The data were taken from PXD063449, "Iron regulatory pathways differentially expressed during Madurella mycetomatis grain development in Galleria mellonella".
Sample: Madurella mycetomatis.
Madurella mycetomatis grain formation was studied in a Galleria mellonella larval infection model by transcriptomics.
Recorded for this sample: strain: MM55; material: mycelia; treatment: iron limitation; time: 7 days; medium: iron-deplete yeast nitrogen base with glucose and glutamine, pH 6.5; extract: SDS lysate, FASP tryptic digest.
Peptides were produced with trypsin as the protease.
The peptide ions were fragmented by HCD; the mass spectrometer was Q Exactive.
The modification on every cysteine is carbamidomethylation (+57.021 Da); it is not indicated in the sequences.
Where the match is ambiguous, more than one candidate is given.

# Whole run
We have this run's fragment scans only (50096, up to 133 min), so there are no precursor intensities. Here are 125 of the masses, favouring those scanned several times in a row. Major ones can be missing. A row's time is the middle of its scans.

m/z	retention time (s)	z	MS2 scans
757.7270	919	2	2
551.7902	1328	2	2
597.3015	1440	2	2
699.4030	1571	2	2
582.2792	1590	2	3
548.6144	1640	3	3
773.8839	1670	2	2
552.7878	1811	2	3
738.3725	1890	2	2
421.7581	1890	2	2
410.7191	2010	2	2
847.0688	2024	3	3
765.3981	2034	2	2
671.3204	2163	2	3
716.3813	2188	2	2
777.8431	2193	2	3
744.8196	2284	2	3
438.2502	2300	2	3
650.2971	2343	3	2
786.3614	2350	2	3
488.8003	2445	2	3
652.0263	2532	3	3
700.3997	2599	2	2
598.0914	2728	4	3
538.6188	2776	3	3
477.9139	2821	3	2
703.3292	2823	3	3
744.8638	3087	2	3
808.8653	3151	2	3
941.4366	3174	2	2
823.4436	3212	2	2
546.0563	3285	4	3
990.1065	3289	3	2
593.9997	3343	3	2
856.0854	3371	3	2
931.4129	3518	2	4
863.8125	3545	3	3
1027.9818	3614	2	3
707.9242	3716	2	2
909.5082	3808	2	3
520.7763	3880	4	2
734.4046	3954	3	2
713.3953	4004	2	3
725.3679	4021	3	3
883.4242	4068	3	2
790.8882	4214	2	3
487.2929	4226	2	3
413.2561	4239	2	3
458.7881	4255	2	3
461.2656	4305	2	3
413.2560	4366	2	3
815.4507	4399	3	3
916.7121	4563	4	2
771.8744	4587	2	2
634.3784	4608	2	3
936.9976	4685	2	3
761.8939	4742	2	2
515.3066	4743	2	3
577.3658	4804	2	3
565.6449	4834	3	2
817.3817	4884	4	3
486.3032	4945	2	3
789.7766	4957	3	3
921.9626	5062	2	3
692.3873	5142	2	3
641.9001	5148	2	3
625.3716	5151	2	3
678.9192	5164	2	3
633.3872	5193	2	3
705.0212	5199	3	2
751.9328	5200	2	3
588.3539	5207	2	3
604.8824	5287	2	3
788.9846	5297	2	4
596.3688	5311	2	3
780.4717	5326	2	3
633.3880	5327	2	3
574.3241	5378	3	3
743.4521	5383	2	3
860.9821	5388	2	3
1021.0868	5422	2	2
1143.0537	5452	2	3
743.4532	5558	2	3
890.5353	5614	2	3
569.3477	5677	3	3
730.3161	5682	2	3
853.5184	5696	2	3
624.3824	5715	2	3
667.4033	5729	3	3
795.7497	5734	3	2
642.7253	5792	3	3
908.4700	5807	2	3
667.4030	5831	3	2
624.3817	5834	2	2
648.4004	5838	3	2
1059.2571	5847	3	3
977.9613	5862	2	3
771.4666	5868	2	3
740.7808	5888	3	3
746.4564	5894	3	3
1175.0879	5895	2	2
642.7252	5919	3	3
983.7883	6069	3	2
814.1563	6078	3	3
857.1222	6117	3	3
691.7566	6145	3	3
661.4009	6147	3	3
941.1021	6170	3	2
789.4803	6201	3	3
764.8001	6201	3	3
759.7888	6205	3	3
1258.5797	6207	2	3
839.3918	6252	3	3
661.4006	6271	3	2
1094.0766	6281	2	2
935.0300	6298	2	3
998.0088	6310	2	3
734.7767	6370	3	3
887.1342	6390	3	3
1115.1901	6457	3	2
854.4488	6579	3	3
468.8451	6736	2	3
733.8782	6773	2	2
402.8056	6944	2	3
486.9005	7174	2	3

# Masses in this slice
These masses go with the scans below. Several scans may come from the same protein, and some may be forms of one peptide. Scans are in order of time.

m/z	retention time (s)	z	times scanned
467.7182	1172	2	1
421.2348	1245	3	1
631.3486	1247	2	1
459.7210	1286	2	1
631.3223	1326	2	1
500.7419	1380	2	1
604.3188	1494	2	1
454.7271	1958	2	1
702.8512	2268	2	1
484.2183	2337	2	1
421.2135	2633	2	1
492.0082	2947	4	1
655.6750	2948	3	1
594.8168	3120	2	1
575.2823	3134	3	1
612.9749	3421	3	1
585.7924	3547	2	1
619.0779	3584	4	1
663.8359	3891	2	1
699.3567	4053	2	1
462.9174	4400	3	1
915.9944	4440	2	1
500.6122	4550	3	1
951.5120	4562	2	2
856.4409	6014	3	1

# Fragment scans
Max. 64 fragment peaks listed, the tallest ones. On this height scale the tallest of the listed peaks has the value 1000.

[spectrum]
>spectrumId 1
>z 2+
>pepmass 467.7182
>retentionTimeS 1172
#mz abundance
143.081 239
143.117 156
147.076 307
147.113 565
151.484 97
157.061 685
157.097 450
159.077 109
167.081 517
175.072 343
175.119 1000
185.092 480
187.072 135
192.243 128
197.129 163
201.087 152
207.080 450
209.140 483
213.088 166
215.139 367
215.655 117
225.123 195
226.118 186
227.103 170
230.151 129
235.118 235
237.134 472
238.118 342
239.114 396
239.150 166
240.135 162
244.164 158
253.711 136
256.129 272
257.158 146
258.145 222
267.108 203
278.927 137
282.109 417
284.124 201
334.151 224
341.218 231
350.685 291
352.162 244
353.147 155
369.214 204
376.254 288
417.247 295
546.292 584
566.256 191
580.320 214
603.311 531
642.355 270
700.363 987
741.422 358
Proposed peptide: M[Oxidation]SPGEIER
Probability: 98%
From: mitochondrial processing peptidase (MMYC01_208510, A0A175VUV3)
Assigned peaks:
175.119: y1
207.080: a2
284.124: internal-PGE
350.685: y6++
417.247: y3
546.292: y4
603.311: y5
700.363: y6

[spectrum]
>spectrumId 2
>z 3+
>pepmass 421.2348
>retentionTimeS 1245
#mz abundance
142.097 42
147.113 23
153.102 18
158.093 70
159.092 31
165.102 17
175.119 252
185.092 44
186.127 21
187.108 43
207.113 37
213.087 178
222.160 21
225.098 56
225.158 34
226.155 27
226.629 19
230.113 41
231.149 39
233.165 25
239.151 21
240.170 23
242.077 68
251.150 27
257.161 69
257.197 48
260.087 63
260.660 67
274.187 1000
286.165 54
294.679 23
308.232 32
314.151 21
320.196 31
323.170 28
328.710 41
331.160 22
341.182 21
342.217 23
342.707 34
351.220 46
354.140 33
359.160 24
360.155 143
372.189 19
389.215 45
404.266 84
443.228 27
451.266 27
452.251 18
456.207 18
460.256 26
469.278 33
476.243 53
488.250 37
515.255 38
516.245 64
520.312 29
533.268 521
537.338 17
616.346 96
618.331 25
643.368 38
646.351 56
Proposed peptide: KKPDFIGSDVR
Probability: 99%
From: mitochondrial processing peptidase (MMYC01_208510, A0A175VUV3)
Assigned peaks:
158.093: y1-NH3
175.119: y1
185.092: internal-PD-CO
213.087: internal-PD
226.155: internal-KP
226.629: b4-NH3++
230.113: y4-NH3++
240.170: b2-NH3
242.077: internal-GSD-H2O
257.161: y2-NH3
257.197: b2
260.087: internal-GSD
274.187: y2
341.182: internal-KPD
360.155: internal-PDF
372.189: y3-NH3
389.215: y3
451.266: b4-H2O
452.251: b4-NH3
469.278: b4
476.243: y4
488.250: internal-KPDF
515.255: y5-H2O
516.245: y5-NH3
533.268: y5
616.346: b5
646.351: y6

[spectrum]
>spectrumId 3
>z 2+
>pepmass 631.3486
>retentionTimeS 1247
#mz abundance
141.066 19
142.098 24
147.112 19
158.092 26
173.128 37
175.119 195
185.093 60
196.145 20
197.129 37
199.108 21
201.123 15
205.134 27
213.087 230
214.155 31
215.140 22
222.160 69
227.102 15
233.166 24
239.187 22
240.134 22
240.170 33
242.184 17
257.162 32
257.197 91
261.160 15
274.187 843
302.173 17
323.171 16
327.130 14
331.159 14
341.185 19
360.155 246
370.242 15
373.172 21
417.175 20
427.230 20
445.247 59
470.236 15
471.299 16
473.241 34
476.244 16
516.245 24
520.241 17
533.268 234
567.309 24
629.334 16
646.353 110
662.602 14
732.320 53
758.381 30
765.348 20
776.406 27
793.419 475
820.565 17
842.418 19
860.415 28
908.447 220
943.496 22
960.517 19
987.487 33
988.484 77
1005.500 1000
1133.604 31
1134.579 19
Same neutral mass as scan 2, at another charge and at about the same time. Shared peaks include scan 2's b2, y1, y2, y4, y5 and y6.
Proposed peptide: KKPDFIGSDVR
Probability: 99%
From: mitochondrial processing peptidase (MMYC01_208510, A0A175VUV3)
Assigned peaks:
158.092: y1-NH3
175.119: y1
185.093: internal-PD-CO
213.087: internal-PD
233.166: internal-FI-CO
239.187: b2-H2O
240.170: b2-NH3
257.162: y2-NH3
257.197: b2
261.160: internal-FI
274.187: y2
360.155: internal-PDF
373.172: internal-IGSD
473.241: internal-PDFI
476.244: y4
516.245: y5-NH3
533.268: y5
646.353: y6
793.419: y7
908.447: y8
987.487: y9-H2O
988.484: y9-NH3
1005.500: y9
1133.604: y10

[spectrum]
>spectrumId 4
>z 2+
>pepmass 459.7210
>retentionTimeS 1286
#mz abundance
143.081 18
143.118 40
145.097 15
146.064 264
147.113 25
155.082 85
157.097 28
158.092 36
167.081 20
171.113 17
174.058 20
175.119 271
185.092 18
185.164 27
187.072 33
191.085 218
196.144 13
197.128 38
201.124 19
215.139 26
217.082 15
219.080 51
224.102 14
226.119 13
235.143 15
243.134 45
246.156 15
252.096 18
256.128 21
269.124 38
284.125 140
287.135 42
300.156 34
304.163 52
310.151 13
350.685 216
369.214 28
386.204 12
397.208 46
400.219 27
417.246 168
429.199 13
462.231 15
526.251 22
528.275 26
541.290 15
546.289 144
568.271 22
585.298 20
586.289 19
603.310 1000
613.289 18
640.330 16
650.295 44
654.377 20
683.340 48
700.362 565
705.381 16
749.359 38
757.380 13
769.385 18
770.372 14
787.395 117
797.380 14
Compared with scan 1, the neutral mass is about 15.99 Da lighter. Recurring here: that scan's y1, y3, y4, y5, y6 and y6++.
Proposed peptide: MSPGEIER
Probability: 99%
From: mitochondrial processing peptidase (MMYC01_208510, A0A175VUV3)
Assigned peaks:
155.082: internal-PG
157.097: internal-SP-CO
158.092: y1-NH3
167.081: internal-SP-H2O
175.119: y1
185.092: internal-SP
187.072: internal-GE
191.085: a2
215.139: internal-EI-CO
219.080: b2
243.134: internal-EI
284.125: internal-PGE
287.135: y2-NH3
300.156: internal-GEI
304.163: y2
350.685: y6++
397.208: internal-PGEI
400.219: y3-NH3
417.246: y3
429.199: internal-GEIE
526.251: internal-PGEIE
528.275: y4-H2O
546.289: y4
585.298: y5-H2O
586.289: y5-NH3
603.310: y5
683.340: y6-NH3
700.362: y6
769.385: y7-H2O
770.372: y7-NH3
787.395: y7

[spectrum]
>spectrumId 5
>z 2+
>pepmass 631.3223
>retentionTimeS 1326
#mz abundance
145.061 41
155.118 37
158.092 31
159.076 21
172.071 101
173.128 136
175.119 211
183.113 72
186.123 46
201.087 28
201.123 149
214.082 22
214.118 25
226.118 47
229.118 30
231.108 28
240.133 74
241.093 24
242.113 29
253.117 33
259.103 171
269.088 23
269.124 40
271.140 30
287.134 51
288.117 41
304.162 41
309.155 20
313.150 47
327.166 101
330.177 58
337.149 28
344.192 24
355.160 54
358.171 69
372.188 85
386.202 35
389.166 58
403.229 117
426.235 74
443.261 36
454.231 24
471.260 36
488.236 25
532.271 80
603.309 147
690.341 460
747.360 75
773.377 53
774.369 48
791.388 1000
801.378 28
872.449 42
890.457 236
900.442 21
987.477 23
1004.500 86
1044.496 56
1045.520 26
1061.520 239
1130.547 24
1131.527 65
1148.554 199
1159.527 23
Proposed peptide: LSGNVTSAEVER
Probability: 99%
From: mitochondrial processing peptidase (MMYC01_208510, A0A175VUV3)
Assigned peaks:
145.061: internal-SG
158.092: y1-NH3
159.076: internal-SA
172.071: internal-GN
173.128: a2
175.119: y1
183.113: b2-H2O
186.123: internal-NV-CO
201.087: internal-AE
201.123: b2
214.118: internal-NV
229.118: internal-EV
240.133: b3-H2O
241.093: internal-SGN-H2O
259.103: internal-SGN
271.140: internal-GNV
287.134: y2-NH3
288.117: internal-SAE
304.162: y2
344.192: a4
355.160: b4-NH3
358.171: internal-SGNV
372.188: b4
386.202: y3-NH3
389.166: internal-TSAE
403.229: y3
443.261: a5
454.231: b5-NH3
471.260: b5
532.271: y4
603.309: y5
690.341: y6
773.377: y7-H2O
774.369: y7-NH3
791.388: y7
872.449: y8-H2O
890.457: y8
987.477: y9-NH3
1004.500: y9
1044.496: y10-NH3
1061.520: y10
1130.547: y11-H2O
1131.527: y11-NH3
1148.554: y11

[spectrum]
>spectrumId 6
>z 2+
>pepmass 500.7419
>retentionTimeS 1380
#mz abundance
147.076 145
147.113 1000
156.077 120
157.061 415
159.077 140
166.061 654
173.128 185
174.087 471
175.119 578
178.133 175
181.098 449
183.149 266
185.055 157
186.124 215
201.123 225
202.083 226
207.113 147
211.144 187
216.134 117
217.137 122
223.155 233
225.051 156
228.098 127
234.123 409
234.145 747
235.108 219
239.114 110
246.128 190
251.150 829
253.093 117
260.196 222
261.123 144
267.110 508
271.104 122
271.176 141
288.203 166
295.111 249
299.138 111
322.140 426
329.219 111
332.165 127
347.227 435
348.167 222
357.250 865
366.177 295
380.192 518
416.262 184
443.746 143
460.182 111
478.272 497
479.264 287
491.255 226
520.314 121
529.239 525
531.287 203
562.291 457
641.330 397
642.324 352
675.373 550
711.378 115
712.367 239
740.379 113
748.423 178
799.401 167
Proposed peptide: NSSAYMLSK
Probability: 99%
From: mitochondrial processing peptidase (MMYC01_208510, A0A175VUV3)
Assigned peaks:
147.113: y1
174.087: a2
185.055: b2-NH3
202.083: b2
216.134: y2-H2O
234.145: y2
261.123: a3
271.104: b3-H2O
322.140: internal-SAY
329.219: y3-H2O
332.165: internal-MLS
347.227: y3
478.272: y4
641.330: y5
712.367: y6
799.401: y7

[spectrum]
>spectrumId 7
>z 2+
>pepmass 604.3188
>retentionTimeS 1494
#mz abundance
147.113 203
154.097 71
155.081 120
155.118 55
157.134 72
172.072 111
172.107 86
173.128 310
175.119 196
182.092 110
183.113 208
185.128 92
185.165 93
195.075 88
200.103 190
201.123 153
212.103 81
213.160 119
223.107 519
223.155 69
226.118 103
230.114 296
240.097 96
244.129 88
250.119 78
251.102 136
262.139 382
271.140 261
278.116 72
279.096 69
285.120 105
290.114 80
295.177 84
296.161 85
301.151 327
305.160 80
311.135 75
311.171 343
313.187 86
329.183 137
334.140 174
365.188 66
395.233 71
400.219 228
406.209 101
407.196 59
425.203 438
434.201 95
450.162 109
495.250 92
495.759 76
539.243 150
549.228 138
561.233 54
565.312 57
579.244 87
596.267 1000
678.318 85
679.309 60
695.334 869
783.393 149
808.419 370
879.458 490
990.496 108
Proposed peptide: VTQAIVGNYDK
Probability: 99%
From: mitochondrial processing peptidase (MMYC01_208510, A0A175VUV3)
Assigned peaks:
147.113: y1
157.134: internal-AI-CO
172.072: internal-GN
172.107: internal-QA-CO
173.128: a2
183.113: b2-H2O
185.128: internal-AI
185.165: internal-IV-CO
200.103: internal-QA
201.123: b2
212.103: internal-TQ-H2O
213.160: internal-IV
230.114: internal-TQ
244.129: y2-H2O
250.119: internal-NY-CO
251.102: internal-YD-CO
262.139: y2
271.140: internal-VGN
278.116: internal-NY
279.096: internal-YD
301.151: internal-TQA
311.171: b3-H2O
313.187: internal-QAI
329.183: b3
400.219: b4
407.196: y3-H2O
425.203: y3
434.201: internal-VGNY
450.162: internal-GNYD
539.243: y4
579.244: y5-NH3
596.267: y5
695.334: y6
808.419: y7
879.458: y8
990.496: y9-NH3

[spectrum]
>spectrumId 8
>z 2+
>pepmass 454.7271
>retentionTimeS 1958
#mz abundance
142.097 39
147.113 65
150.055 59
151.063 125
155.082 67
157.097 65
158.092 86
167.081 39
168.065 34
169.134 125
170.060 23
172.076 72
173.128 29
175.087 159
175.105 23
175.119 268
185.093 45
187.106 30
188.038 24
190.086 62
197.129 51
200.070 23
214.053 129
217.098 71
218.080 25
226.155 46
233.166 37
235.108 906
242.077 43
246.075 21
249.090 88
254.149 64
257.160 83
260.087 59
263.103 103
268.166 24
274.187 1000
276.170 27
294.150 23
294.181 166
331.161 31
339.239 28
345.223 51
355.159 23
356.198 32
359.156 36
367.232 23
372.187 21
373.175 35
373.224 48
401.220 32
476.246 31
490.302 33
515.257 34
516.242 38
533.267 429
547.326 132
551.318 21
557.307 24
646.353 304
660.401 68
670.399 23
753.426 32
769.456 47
Against scan 2, this peptide measures about 353.24 Da lighter. The peaks in common include that scan's y1, y2, y4, y5 and y6. Moved by the same mass: scan 2's b5 to 263.103 (b2 here).
Proposed peptide: DFIGSDVR
Probability: 99%
From: mitochondrial processing peptidase (MMYC01_208510, A0A175VUV3)
Assigned peaks:
158.092: y1-NH3
175.119: y1
235.108: a2
242.077: internal-GSD-H2O
257.160: y2-NH3
260.087: internal-GSD
263.103: b2
274.187: y2
359.156: internal-GSDV
372.187: y3-NH3
373.175: internal-IGSD
476.246: y4
515.257: y5-H2O
516.242: y5-NH3
533.267: y5
646.353: y6

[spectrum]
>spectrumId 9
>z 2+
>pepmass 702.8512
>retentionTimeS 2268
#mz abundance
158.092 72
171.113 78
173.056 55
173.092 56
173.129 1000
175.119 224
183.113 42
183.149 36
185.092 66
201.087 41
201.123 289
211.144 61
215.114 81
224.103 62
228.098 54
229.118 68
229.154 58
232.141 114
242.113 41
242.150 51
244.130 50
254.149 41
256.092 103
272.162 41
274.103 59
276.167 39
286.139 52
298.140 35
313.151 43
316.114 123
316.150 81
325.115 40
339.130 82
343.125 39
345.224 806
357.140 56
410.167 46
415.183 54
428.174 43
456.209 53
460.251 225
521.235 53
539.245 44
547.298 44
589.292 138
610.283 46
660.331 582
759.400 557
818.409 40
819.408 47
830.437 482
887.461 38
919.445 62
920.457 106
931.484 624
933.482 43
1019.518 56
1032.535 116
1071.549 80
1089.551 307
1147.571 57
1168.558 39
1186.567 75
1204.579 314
Proposed peptide: SLDGTTAVAEDIGR
Probability: 99%
From: mitochondrial processing peptidase (MMYC01_208510, A0A175VUV3)
Assigned peaks:
158.092: y1-NH3
171.113: internal-AV
173.056: internal-DG
173.092: internal-TA
173.129: a2
175.119: y1
183.113: b2-H2O
201.087: internal-AE
201.123: b2
215.114: y2-NH3
229.118: internal-LD
232.141: y2
242.150: internal-AVA
254.149: internal-TAV-H2O
256.092: internal-DGT-H2O
272.162: internal-TAV
274.103: internal-DGT
286.139: internal-LDG
298.140: b3-H2O
316.114: internal-AED
316.150: b3
345.224: y3
415.183: internal-VAED
456.209: b5-H2O
460.251: y4
589.292: y5
660.331: y6
759.400: y7
830.437: y8
931.484: y9
1032.535: y10
1071.549: y11-H2O
1089.551: y11
1186.567: y12-H2O
1204.579: y12

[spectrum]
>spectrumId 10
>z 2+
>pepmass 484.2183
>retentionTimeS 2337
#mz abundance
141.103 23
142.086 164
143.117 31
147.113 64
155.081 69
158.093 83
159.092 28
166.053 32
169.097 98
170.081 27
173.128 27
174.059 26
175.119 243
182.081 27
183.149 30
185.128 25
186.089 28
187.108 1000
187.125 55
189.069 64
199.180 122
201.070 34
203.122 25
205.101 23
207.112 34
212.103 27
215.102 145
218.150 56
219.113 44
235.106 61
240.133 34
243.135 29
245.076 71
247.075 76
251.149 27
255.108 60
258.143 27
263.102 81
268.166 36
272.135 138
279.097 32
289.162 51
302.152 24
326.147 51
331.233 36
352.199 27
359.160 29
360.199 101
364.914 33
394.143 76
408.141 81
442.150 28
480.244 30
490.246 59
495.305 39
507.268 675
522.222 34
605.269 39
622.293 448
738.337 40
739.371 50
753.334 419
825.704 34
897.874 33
Proposed peptide: DVMDFANR
Probability: 99%
From: mitochondrial processing peptidase (MMYC01_208510, A0A175VUV3)
Assigned peaks:
158.093: y1-NH3
175.119: y1
186.089: internal-AN
187.108: a2
215.102: b2
219.113: internal-FA
235.106: internal-DF-CO
247.075: internal-MD
263.102: internal-DF
272.135: y2-NH3
289.162: y2
360.199: y3
394.143: internal-MDF
507.268: y4
605.269: y5-NH3
622.293: y5
753.334: y6

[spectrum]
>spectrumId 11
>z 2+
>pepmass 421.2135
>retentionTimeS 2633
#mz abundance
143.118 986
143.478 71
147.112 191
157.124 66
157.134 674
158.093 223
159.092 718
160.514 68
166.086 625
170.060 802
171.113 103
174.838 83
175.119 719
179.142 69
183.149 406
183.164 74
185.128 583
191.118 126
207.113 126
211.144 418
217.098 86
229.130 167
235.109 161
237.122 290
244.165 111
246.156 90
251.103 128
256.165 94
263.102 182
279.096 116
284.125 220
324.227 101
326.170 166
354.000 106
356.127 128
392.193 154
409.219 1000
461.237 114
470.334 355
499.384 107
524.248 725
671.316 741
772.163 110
Proposed peptide: GLFDYAR
Probability: 99%
From: mitochondrial processing peptidase (MMYC01_208510, A0A175VUV3)
Assigned peaks:
143.118: a2
158.093: y1-NH3
171.113: b2
175.119: y1
229.130: y2-NH3
246.156: y2
392.193: y3-NH3
409.219: y3
524.248: y4
671.316: y5

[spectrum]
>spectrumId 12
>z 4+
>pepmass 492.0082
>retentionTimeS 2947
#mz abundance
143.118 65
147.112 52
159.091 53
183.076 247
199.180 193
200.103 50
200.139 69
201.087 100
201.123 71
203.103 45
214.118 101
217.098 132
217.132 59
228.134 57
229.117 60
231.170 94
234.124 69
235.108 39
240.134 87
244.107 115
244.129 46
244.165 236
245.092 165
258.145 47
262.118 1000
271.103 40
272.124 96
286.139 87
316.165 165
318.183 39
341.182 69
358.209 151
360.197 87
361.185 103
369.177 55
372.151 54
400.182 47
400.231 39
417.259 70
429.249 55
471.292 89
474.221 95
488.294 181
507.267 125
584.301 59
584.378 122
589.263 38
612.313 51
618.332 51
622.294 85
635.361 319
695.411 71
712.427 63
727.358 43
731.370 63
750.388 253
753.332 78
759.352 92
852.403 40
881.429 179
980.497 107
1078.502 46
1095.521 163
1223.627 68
Proposed peptide: IIDGITEKDVMDFANRK
Probability: 99%
From: mitochondrial processing peptidase (MMYC01_208510, A0A175VUV3)
Assigned peaks:
147.112: y1
199.180: a2
286.139: internal-IDG
318.183: y5++
400.231: y3-NH3
417.259: y3
474.221: internal-TEKD
488.294: y4
612.313: y10++
618.332: y5-NH3
635.361: y5
727.358: y12++
750.388: y6
881.429: y7
980.497: y8
1078.502: y9-NH3
1095.521: y9
1223.627: y10

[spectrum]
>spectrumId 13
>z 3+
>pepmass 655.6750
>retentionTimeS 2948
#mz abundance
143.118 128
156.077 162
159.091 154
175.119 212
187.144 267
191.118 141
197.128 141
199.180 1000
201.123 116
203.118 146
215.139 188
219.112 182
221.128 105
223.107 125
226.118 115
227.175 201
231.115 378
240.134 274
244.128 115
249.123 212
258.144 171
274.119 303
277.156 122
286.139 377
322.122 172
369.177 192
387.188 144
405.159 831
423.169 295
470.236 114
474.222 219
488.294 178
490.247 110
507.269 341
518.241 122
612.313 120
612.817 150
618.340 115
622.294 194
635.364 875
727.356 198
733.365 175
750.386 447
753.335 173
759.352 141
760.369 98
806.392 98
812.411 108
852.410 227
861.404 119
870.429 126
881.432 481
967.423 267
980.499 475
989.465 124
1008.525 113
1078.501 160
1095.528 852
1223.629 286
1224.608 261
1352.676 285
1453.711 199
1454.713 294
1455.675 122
Same neutral mass as scan 12, at another charge and at about the same time. Shared peaks include that scan's y5, y6, y7, y8, y9, y10, y10++ and y12++.
Proposed peptide: IIDGITEKDVMDFANRK
Probability: 99%
From: mitochondrial processing peptidase (MMYC01_208510, A0A175VUV3)
Assigned peaks:
187.144: internal-IT-CO
191.118: internal-FA-CO
197.128: internal-IT-H2O
199.180: a2
215.139: internal-IT
219.112: internal-FA
227.175: b2
231.115: internal-VM
240.134: internal-EK-H2O
244.128: internal-KD
258.144: internal-EK
286.139: internal-IDG
387.188: internal-DGIT
474.222: internal-TEKD
488.294: y4
612.313: y10++
612.817: y10++ M+1
618.340: y5-NH3
635.364: y5
727.356: y12++
733.365: y6-NH3
750.386: y6
812.411: y14++
861.404: y15-NH3++
881.432: y7
980.499: y8
1078.501: y9-NH3
1095.528: y9
1223.629: y10
1352.676: y11
1453.711: y12
1454.713: y12 M+1

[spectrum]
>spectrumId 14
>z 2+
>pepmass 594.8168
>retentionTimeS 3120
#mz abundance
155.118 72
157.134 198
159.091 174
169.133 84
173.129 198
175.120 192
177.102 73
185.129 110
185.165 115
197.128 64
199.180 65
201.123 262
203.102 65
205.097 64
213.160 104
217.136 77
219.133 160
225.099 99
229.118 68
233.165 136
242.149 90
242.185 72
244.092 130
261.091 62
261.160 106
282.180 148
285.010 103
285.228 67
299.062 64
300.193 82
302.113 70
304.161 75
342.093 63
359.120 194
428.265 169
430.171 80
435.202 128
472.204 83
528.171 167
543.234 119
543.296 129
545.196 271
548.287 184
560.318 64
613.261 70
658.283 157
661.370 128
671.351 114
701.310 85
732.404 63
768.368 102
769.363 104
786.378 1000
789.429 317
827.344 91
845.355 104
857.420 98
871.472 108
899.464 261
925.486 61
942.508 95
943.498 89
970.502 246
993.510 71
Proposed peptide: KLWDQDIAIS
Probability: 99%
From: mitochondrial processing peptidase (MMYC01_208510, A0A175VUV3)
Assigned peaks:
159.091: immonium W
201.123: y2-H2O
219.133: y2
242.185: b2
359.120: internal-DQD
428.265: b3
430.171: internal-WDQ
472.204: internal-DQDI
543.296: b4
545.196: internal-WDQD
671.351: b5
768.368: b6-H2O
769.363: b6-NH3
786.378: b6
871.472: a7
899.464: b7
942.508: a8
970.502: b8

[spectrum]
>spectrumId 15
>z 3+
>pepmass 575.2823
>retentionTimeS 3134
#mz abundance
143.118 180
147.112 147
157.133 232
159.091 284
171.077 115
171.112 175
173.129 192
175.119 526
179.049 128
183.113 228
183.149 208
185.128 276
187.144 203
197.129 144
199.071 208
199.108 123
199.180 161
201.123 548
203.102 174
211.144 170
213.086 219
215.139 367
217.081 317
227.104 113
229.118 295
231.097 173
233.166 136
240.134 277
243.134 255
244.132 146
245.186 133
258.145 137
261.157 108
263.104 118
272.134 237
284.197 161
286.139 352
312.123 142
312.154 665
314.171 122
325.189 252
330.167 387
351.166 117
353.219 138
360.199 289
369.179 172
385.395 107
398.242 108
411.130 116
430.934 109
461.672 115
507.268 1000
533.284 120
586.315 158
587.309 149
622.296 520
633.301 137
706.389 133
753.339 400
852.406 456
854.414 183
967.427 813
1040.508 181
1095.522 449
Compared with scan 10, this peptide measures about 756.40 Da heavier. The peaks in common include that scan's y1, y3, y4, y5 and y6.
Proposed peptide: IDGITEKDVMDFANR
Probability: 99%
From: mitochondrial processing peptidase (MMYC01_208510, A0A175VUV3)
Assigned peaks:
143.118: internal-GI-CO
171.112: internal-GI
175.119: y1
187.144: internal-IT-CO
197.129: internal-IT-H2O
201.123: a2
203.102: internal-TE-CO
213.086: internal-TE-H2O
215.139: internal-IT
229.118: b2
231.097: internal-TE
258.145: a3
263.104: internal-DF
272.134: y2-NH3
286.139: b3
360.199: y3
507.268: y4
622.296: y5
753.339: y6
852.406: y7
854.414: b8-H2O
967.427: y8
1095.522: y9

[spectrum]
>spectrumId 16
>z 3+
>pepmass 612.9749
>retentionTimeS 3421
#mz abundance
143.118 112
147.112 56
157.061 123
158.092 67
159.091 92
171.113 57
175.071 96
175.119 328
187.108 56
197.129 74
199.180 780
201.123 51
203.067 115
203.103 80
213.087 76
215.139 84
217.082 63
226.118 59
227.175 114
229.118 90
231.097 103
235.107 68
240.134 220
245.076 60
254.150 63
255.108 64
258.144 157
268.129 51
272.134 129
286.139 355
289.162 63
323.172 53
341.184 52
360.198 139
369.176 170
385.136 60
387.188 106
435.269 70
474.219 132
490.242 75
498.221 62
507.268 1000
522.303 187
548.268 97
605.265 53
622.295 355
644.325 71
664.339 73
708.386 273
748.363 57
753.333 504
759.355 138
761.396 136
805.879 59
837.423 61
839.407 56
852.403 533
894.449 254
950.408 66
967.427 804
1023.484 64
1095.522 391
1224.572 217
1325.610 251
Against scan 15, the neutral mass is about 113.08 Da heavier. Recurring here: scan 15's y1, y3, y4, y5, y6, y7, y8 and y9.
Proposed peptide: IIDGITEKDVMDFANR
Probability: 99%
From: mitochondrial processing peptidase (MMYC01_208510, A0A175VUV3)
Assigned peaks:
143.118: internal-GI-CO
158.092: y1-NH3
171.113: internal-GI
175.119: y1
197.129: internal-IT-H2O
199.180: a2
201.123: internal-ID-CO
203.103: internal-TE-CO
213.087: internal-TE-H2O
215.139: internal-IT
227.175: b2
229.118: internal-ID
231.097: internal-TE
240.134: internal-EK-H2O
258.144: internal-EK
272.134: y2-NH3
286.139: internal-IDG
289.162: y2
360.198: y3
387.188: internal-DGIT
474.219: internal-TEKD
490.242: y4-NH3
507.268: y4
548.268: y9++
605.265: y5-NH3
622.295: y5
748.363: y13++
753.333: y6
805.879: y14++
852.403: y7
950.408: y8-NH3
967.427: y8
1095.522: y9
1224.572: y10
1325.610: y11

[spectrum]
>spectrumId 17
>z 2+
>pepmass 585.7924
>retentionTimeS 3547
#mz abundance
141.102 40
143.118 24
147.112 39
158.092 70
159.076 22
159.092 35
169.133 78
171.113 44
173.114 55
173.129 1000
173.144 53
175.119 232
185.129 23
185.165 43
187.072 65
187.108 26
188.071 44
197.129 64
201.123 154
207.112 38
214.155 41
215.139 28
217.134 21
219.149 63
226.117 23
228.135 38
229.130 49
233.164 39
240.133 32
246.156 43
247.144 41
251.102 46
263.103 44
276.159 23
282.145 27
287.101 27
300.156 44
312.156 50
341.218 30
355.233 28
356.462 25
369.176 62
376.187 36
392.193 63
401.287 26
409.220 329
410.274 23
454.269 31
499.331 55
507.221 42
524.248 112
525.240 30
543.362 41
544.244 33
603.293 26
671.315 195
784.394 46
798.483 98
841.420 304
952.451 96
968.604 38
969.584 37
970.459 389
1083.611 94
Against scan 11, the neutral mass is about 329.16 Da heavier. Shared peaks include that scan's y1, y2, y3, y4 and y5.
Proposed peptide: SIEGLFDYAR
Probability: 99%
From: mitochondrial processing peptidase (MMYC01_208510, A0A175VUV3)
Assigned peaks:
143.118: internal-GL-CO
158.092: y1-NH3
159.076: internal-EG-CO
171.113: internal-GL
173.129: a2
175.119: y1
187.072: internal-EG
201.123: b2
229.130: y2-NH3
246.156: y2
263.103: internal-FD
282.145: internal-IEG-H2O
300.156: internal-IEG
312.156: b3-H2O
369.176: b4-H2O
376.187: internal-LFD
392.193: y3-NH3
409.220: y3
507.221: y4-NH3
524.248: y4
671.315: y5
784.394: y6
841.420: y7
952.451: y8-H2O
970.459: y8

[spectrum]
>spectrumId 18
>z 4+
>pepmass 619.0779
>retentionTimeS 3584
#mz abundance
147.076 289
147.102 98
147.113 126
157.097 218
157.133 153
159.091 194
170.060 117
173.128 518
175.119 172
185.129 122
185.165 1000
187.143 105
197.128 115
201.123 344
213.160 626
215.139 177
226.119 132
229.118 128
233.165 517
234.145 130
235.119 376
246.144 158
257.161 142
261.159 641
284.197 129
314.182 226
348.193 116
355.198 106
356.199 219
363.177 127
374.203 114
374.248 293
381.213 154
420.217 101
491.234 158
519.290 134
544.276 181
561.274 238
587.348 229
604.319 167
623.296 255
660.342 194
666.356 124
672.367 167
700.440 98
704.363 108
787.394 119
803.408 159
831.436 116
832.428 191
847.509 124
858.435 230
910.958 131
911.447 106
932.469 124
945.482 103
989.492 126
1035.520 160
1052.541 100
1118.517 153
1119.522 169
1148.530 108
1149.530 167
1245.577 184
Proposed peptide: VLVGAGGVPHQQLVEMADKYFSK
Probability: 99%
From: mitochondrial processing peptidase (MMYC01_208510, A0A175VUV3)
Assigned peaks:
147.113: y1
185.165: a2
213.160: b2
234.145: y2
363.177: internal-PHQ
381.213: y3
491.234: internal-PHQQ
544.276: y4
604.319: internal-PHQQL
672.367: y5
787.394: y6
858.435: y7
910.958: y15++
1118.517: y9
1119.522: y9 M+1

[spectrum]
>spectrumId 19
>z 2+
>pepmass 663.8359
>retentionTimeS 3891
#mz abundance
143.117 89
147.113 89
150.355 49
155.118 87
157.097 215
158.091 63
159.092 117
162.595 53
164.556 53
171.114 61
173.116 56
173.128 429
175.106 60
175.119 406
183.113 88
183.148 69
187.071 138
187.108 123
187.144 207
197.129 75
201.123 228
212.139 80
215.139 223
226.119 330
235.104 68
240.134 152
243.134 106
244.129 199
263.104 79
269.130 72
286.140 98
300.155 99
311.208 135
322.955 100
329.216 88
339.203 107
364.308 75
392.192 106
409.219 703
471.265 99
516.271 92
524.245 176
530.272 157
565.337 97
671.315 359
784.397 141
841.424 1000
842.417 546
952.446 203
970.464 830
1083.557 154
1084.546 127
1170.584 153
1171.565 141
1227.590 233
Against scan 17, this peptide measures about 156.09 Da heavier. Shared peaks include scan 17's y1, y3, y4, y5, y6, y7 and y8.
Proposed peptide: VGSIEGLFDYAR
Probability: 99%
From: mitochondrial processing peptidase (MMYC01_208510, A0A175VUV3)
Assigned peaks:
143.117: internal-GL-CO
157.097: b2
158.091: y1-NH3
171.114: internal-GL
173.128: internal-SI-CO
175.119: y1
183.113: internal-SI-H2O
187.071: internal-EG
201.123: internal-SI
215.139: internal-IE-CO
226.119: b3-H2O
243.134: internal-IE
244.129: b3
263.104: internal-FD
300.155: internal-IEG
339.203: b4-H2O
392.192: y3-NH3
409.219: y3
524.245: y4
671.315: y5
784.397: y6
841.424: y7
952.446: y8-H2O
970.464: y8
1083.557: y9
1170.584: y10
1227.590: y11

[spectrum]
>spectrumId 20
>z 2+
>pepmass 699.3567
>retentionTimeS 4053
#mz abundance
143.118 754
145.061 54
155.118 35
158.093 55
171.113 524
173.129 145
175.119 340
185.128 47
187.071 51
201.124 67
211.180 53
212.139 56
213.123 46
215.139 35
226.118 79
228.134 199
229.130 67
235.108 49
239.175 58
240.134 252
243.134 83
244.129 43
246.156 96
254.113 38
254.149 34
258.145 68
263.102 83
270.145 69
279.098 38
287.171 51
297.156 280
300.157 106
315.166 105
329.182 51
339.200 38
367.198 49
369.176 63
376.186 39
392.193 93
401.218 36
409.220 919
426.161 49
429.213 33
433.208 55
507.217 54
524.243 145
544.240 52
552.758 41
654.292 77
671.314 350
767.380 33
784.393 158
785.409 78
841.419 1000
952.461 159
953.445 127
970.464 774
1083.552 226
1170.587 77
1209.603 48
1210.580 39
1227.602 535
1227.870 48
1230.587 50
Against scan 19, this peptide measures about 71.04 Da heavier. Recurring here: that scan's y4, y5, y6, y7, y8, y9, y10 and y11. Moved by the same mass: scan 19's b2 to 228.134 (b3 here), b3 to 315.166 (b4 here).
Proposed peptide: AVGSIEGLFDYAR
Probability: 99%
From: mitochondrial processing peptidase (MMYC01_208510, A0A175VUV3)
Assigned peaks:
143.118: a2
145.061: internal-GS
158.093: y1-NH3
171.113: b2
173.129: internal-SI-CO
175.119: y1
187.071: internal-EG
201.124: internal-SI
215.139: internal-IE-CO
226.118: internal-VGS-H2O
228.134: b3
229.130: y2-NH3
235.108: internal-YA
240.134: internal-GSI-H2O
243.134: internal-IE
244.129: internal-VGS
246.156: y2
258.145: internal-GSI
263.102: internal-FD
279.098: internal-DY
287.171: a4
297.156: b4-H2O
300.157: internal-IEG
315.166: b4
376.186: internal-LFD
392.193: y3-NH3
409.220: y3
433.208: internal-GLFD
507.217: y4-NH3
524.243: y4
654.292: y5-NH3
671.314: y5
784.393: y6
841.419: y7
953.445: y8-NH3
970.464: y8
1083.552: y9
1170.587: y10
1210.580: y11-NH3
1227.602: y11

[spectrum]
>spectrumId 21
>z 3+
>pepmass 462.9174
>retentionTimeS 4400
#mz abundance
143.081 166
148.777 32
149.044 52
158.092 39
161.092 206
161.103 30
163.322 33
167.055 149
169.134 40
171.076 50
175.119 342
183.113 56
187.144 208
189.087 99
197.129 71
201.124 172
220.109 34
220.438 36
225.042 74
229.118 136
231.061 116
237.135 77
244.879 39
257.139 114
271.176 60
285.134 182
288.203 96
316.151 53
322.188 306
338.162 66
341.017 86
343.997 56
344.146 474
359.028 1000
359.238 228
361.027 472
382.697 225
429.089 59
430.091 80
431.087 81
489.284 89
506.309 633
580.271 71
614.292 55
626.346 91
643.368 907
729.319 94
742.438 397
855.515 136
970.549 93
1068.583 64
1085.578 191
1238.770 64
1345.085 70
Proposed peptide: STIDDLVHFALR
Probability: 99%
From: mitochondrial processing peptidase (MMYC01_208510, A0A175VUV3)
Assigned peaks:
158.092: y1-NH3
161.092: a2
171.076: b2-H2O
175.119: y1
189.087: b2
201.124: internal-ID-CO
229.118: internal-ID
231.061: internal-DD
237.135: internal-VH
257.139: internal-HF-CO
271.176: y2-NH3
285.134: internal-HF
288.203: y2
322.188: y5++
344.146: internal-IDD
359.238: y3
489.284: y4-NH3
506.309: y4
626.346: y5-NH3
643.368: y5
742.438: y6
855.515: y7
970.549: y8
1085.578: y9

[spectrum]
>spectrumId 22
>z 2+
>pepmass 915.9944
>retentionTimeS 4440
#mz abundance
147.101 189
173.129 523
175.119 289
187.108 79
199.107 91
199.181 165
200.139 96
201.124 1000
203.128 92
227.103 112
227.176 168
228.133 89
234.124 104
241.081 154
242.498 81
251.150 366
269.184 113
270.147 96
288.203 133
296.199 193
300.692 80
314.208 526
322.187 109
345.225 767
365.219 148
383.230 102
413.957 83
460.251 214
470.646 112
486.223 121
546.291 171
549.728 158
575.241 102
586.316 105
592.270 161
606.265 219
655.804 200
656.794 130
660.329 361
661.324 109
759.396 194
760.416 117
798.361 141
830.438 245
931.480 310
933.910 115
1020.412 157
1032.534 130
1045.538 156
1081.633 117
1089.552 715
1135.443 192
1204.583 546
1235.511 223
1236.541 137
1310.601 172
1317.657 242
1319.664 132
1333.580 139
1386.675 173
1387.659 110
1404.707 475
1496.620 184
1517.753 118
Against scan 9, the neutral mass is about 426.29 Da heavier. The peaks in common include that scan's y4, y6, y7, y8, y9, y10, y11 and y12.
Proposed peptide: SILLSLDGTTAVAEDIGR
Probability: 99%
From: mitochondrial processing peptidase (MMYC01_208510, A0A175VUV3)
Assigned peaks:
173.129: a2
175.119: y1
199.181: internal-IL-CO
201.124: b2
227.176: internal-IL
296.199: b3-H2O
314.208: b3
345.225: y3
460.251: y4
660.329: y6
759.396: y7
830.438: y8
931.480: y9
1032.534: y10
1089.552: y11
1204.583: y12
1317.657: y13
1386.675: y14-H2O
1387.659: y14-NH3
1404.707: y14

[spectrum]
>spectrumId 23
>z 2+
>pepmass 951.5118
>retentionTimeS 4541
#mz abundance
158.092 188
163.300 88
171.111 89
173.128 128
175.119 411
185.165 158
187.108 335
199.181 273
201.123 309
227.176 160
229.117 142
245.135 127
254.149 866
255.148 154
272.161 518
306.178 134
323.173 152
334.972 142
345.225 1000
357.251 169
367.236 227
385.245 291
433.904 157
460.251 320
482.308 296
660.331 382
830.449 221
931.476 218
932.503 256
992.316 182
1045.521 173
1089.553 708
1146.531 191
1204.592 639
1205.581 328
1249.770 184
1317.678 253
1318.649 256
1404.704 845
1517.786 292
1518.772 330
Compared with scan 22, the neutral mass is about 71.03 Da heavier. Recurring here: scan 22's y4, y6, y8, y9, y11, y12, y13 and y14. Shifted by that mass: scan 22's b2 to 272.161 (b3 here), b3 to 385.245 (b4 here).
Proposed peptide: ASILLSLDGTTAVAEDIGR
Probability: 99%
From: mitochondrial processing peptidase (MMYC01_208510, A0A175VUV3)
Assigned peaks:
158.092: y1-NH3
171.111: internal-AV
173.128: internal-SI-CO
175.119: y1
199.181: internal-IL-CO
201.123: internal-SI
227.176: internal-IL
229.117: internal-LD
254.149: b3-H2O
272.161: b3
345.225: y3
357.251: a4
367.236: b4-H2O
385.245: b4
460.251: y4
660.331: y6
830.449: y8
931.476: y9
1089.553: y11
1204.592: y12
1317.678: y13
1404.704: y14
1517.786: y15

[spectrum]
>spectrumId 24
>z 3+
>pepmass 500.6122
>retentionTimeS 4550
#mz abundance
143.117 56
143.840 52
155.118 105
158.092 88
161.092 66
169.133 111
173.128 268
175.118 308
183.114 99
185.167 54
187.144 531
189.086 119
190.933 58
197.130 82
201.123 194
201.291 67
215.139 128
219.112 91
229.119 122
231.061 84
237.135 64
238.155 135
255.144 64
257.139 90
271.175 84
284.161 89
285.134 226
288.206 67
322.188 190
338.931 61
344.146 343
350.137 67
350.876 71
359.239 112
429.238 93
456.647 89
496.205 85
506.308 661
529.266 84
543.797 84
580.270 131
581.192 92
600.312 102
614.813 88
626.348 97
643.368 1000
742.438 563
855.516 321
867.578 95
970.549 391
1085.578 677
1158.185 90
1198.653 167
Against scan 21, this peptide measures about 113.08 Da heavier. Recurring here: that scan's y3, y4, y5, y5++, y6, y7, y8 and y9.
Proposed peptide: LSTIDDLVHFALR
Probability: 99%
From: mitochondrial processing peptidase (MMYC01_208510, A0A175VUV3)
Assigned peaks:
158.092: y1-NH3
161.092: internal-ST-CO
173.128: a2
175.118: y1
183.114: b2-H2O
187.144: internal-TI-CO
189.086: internal-ST
197.130: internal-TI-H2O
201.123: b2
215.139: internal-TI
219.112: internal-FA
229.119: internal-ID
231.061: internal-DD
237.135: internal-VH
257.139: internal-HF-CO
271.175: y2-NH3
284.161: b3-H2O
285.134: internal-HF
288.206: y2
322.188: y5++
344.146: internal-IDD
359.239: y3
506.308: y4
626.348: y5-NH3
643.368: y5
742.438: y6
855.516: y7
970.549: y8
1085.578: y9
1198.653: y10

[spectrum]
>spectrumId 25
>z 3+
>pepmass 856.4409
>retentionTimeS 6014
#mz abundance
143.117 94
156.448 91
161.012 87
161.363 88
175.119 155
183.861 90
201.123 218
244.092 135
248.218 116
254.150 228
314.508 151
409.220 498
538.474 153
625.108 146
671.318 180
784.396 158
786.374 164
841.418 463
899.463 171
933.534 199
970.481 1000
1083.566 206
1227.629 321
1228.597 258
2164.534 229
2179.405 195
Relative to scan 20, the neutral mass is about 1169.60 Da heavier. Shared peaks include that scan's y1, y3, y5, y6 and y7.
Proposed peptide: KLWDQDIAISAVGSIEGLFDYAR
Probability: 90%
From: mitochondrial processing peptidase (MMYC01_208510, A0A175VUV3)
Assigned peaks:
175.119: y1
201.123: internal-IS
244.092: internal-DQ
409.220: y3
671.318: y5
784.396: y6
786.374: b6
841.418: y7
899.463: b7
970.481: b8
1083.566: b9

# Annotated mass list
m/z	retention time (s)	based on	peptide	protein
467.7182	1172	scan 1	M[Oxidation]SPGEIER	mitochondrial processing peptidase (A0A175VUV3)
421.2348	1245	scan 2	KKPDFIGSDVR	mitochondrial processing peptidase (A0A175VUV3)
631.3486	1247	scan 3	KKPDFIGSDVR	mitochondrial processing peptidase (A0A175VUV3)
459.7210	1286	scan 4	MSPGEIER	mitochondrial processing peptidase (A0A175VUV3)
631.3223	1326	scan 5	LSGNVTSAEVER	mitochondrial processing peptidase (A0A175VUV3)
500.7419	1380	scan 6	NSSAYMLSK	mitochondrial processing peptidase (A0A175VUV3)
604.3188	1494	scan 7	VTQAIVGNYDK	mitochondrial processing peptidase (A0A175VUV3)
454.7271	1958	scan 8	DFIGSDVR	mitochondrial processing peptidase (A0A175VUV3)
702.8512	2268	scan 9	SLDGTTAVAEDIGR	mitochondrial processing peptidase (A0A175VUV3)
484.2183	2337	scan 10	DVMDFANR	mitochondrial processing peptidase (A0A175VUV3)
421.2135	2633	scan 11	GLFDYAR	mitochondrial processing peptidase (A0A175VUV3)
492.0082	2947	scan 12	IIDGITEKDVMDFANRK	mitochondrial processing peptidase (A0A175VUV3)
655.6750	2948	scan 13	IIDGITEKDVMDFANRK	mitochondrial processing peptidase (A0A175VUV3)
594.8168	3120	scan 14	KLWDQDIAIS	mitochondrial processing peptidase (A0A175VUV3)
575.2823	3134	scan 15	IDGITEKDVMDFANR	mitochondrial processing peptidase (A0A175VUV3)
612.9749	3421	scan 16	IIDGITEKDVMDFANR	mitochondrial processing peptidase (A0A175VUV3)
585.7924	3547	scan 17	SIEGLFDYAR	mitochondrial processing peptidase (A0A175VUV3)
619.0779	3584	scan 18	VLVGAGGVPHQQLVEMADKYFSK	mitochondrial processing peptidase (A0A175VUV3)
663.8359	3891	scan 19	VGSIEGLFDYAR	mitochondrial processing peptidase (A0A175VUV3)
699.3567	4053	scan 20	AVGSIEGLFDYAR	mitochondrial processing peptidase (A0A175VUV3)
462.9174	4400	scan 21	STIDDLVHFALR	mitochondrial processing peptidase (A0A175VUV3)
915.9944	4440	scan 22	SILLSLDGTTAVAEDIGR	mitochondrial processing peptidase (A0A175VUV3)
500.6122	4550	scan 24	LSTIDDLVHFALR	mitochondrial processing peptidase (A0A175VUV3)
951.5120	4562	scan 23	ASILLSLDGTTAVAEDIGR	mitochondrial processing peptidase (A0A175VUV3)
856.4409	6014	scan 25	KLWDQDIAISAVGSIEGLFDYAR	mitochondrial processing peptidase (A0A175VUV3)

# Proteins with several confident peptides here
- Scans 1, 2, 3, 4, 5, 6, 7, 8, 9, 10, 11, 12, 13, 14, 15, 16, 17, 18, 19, 20, 21, 22, 23, 24 and 25: 22 peptides of mitochondrial processing peptidase (MMYC01_208510, A0A175VUV3). These scans cover residues 223-245, 252-271, 301-311, 358-370, 375-386, 393-411 and 420-466 of its 475 residues.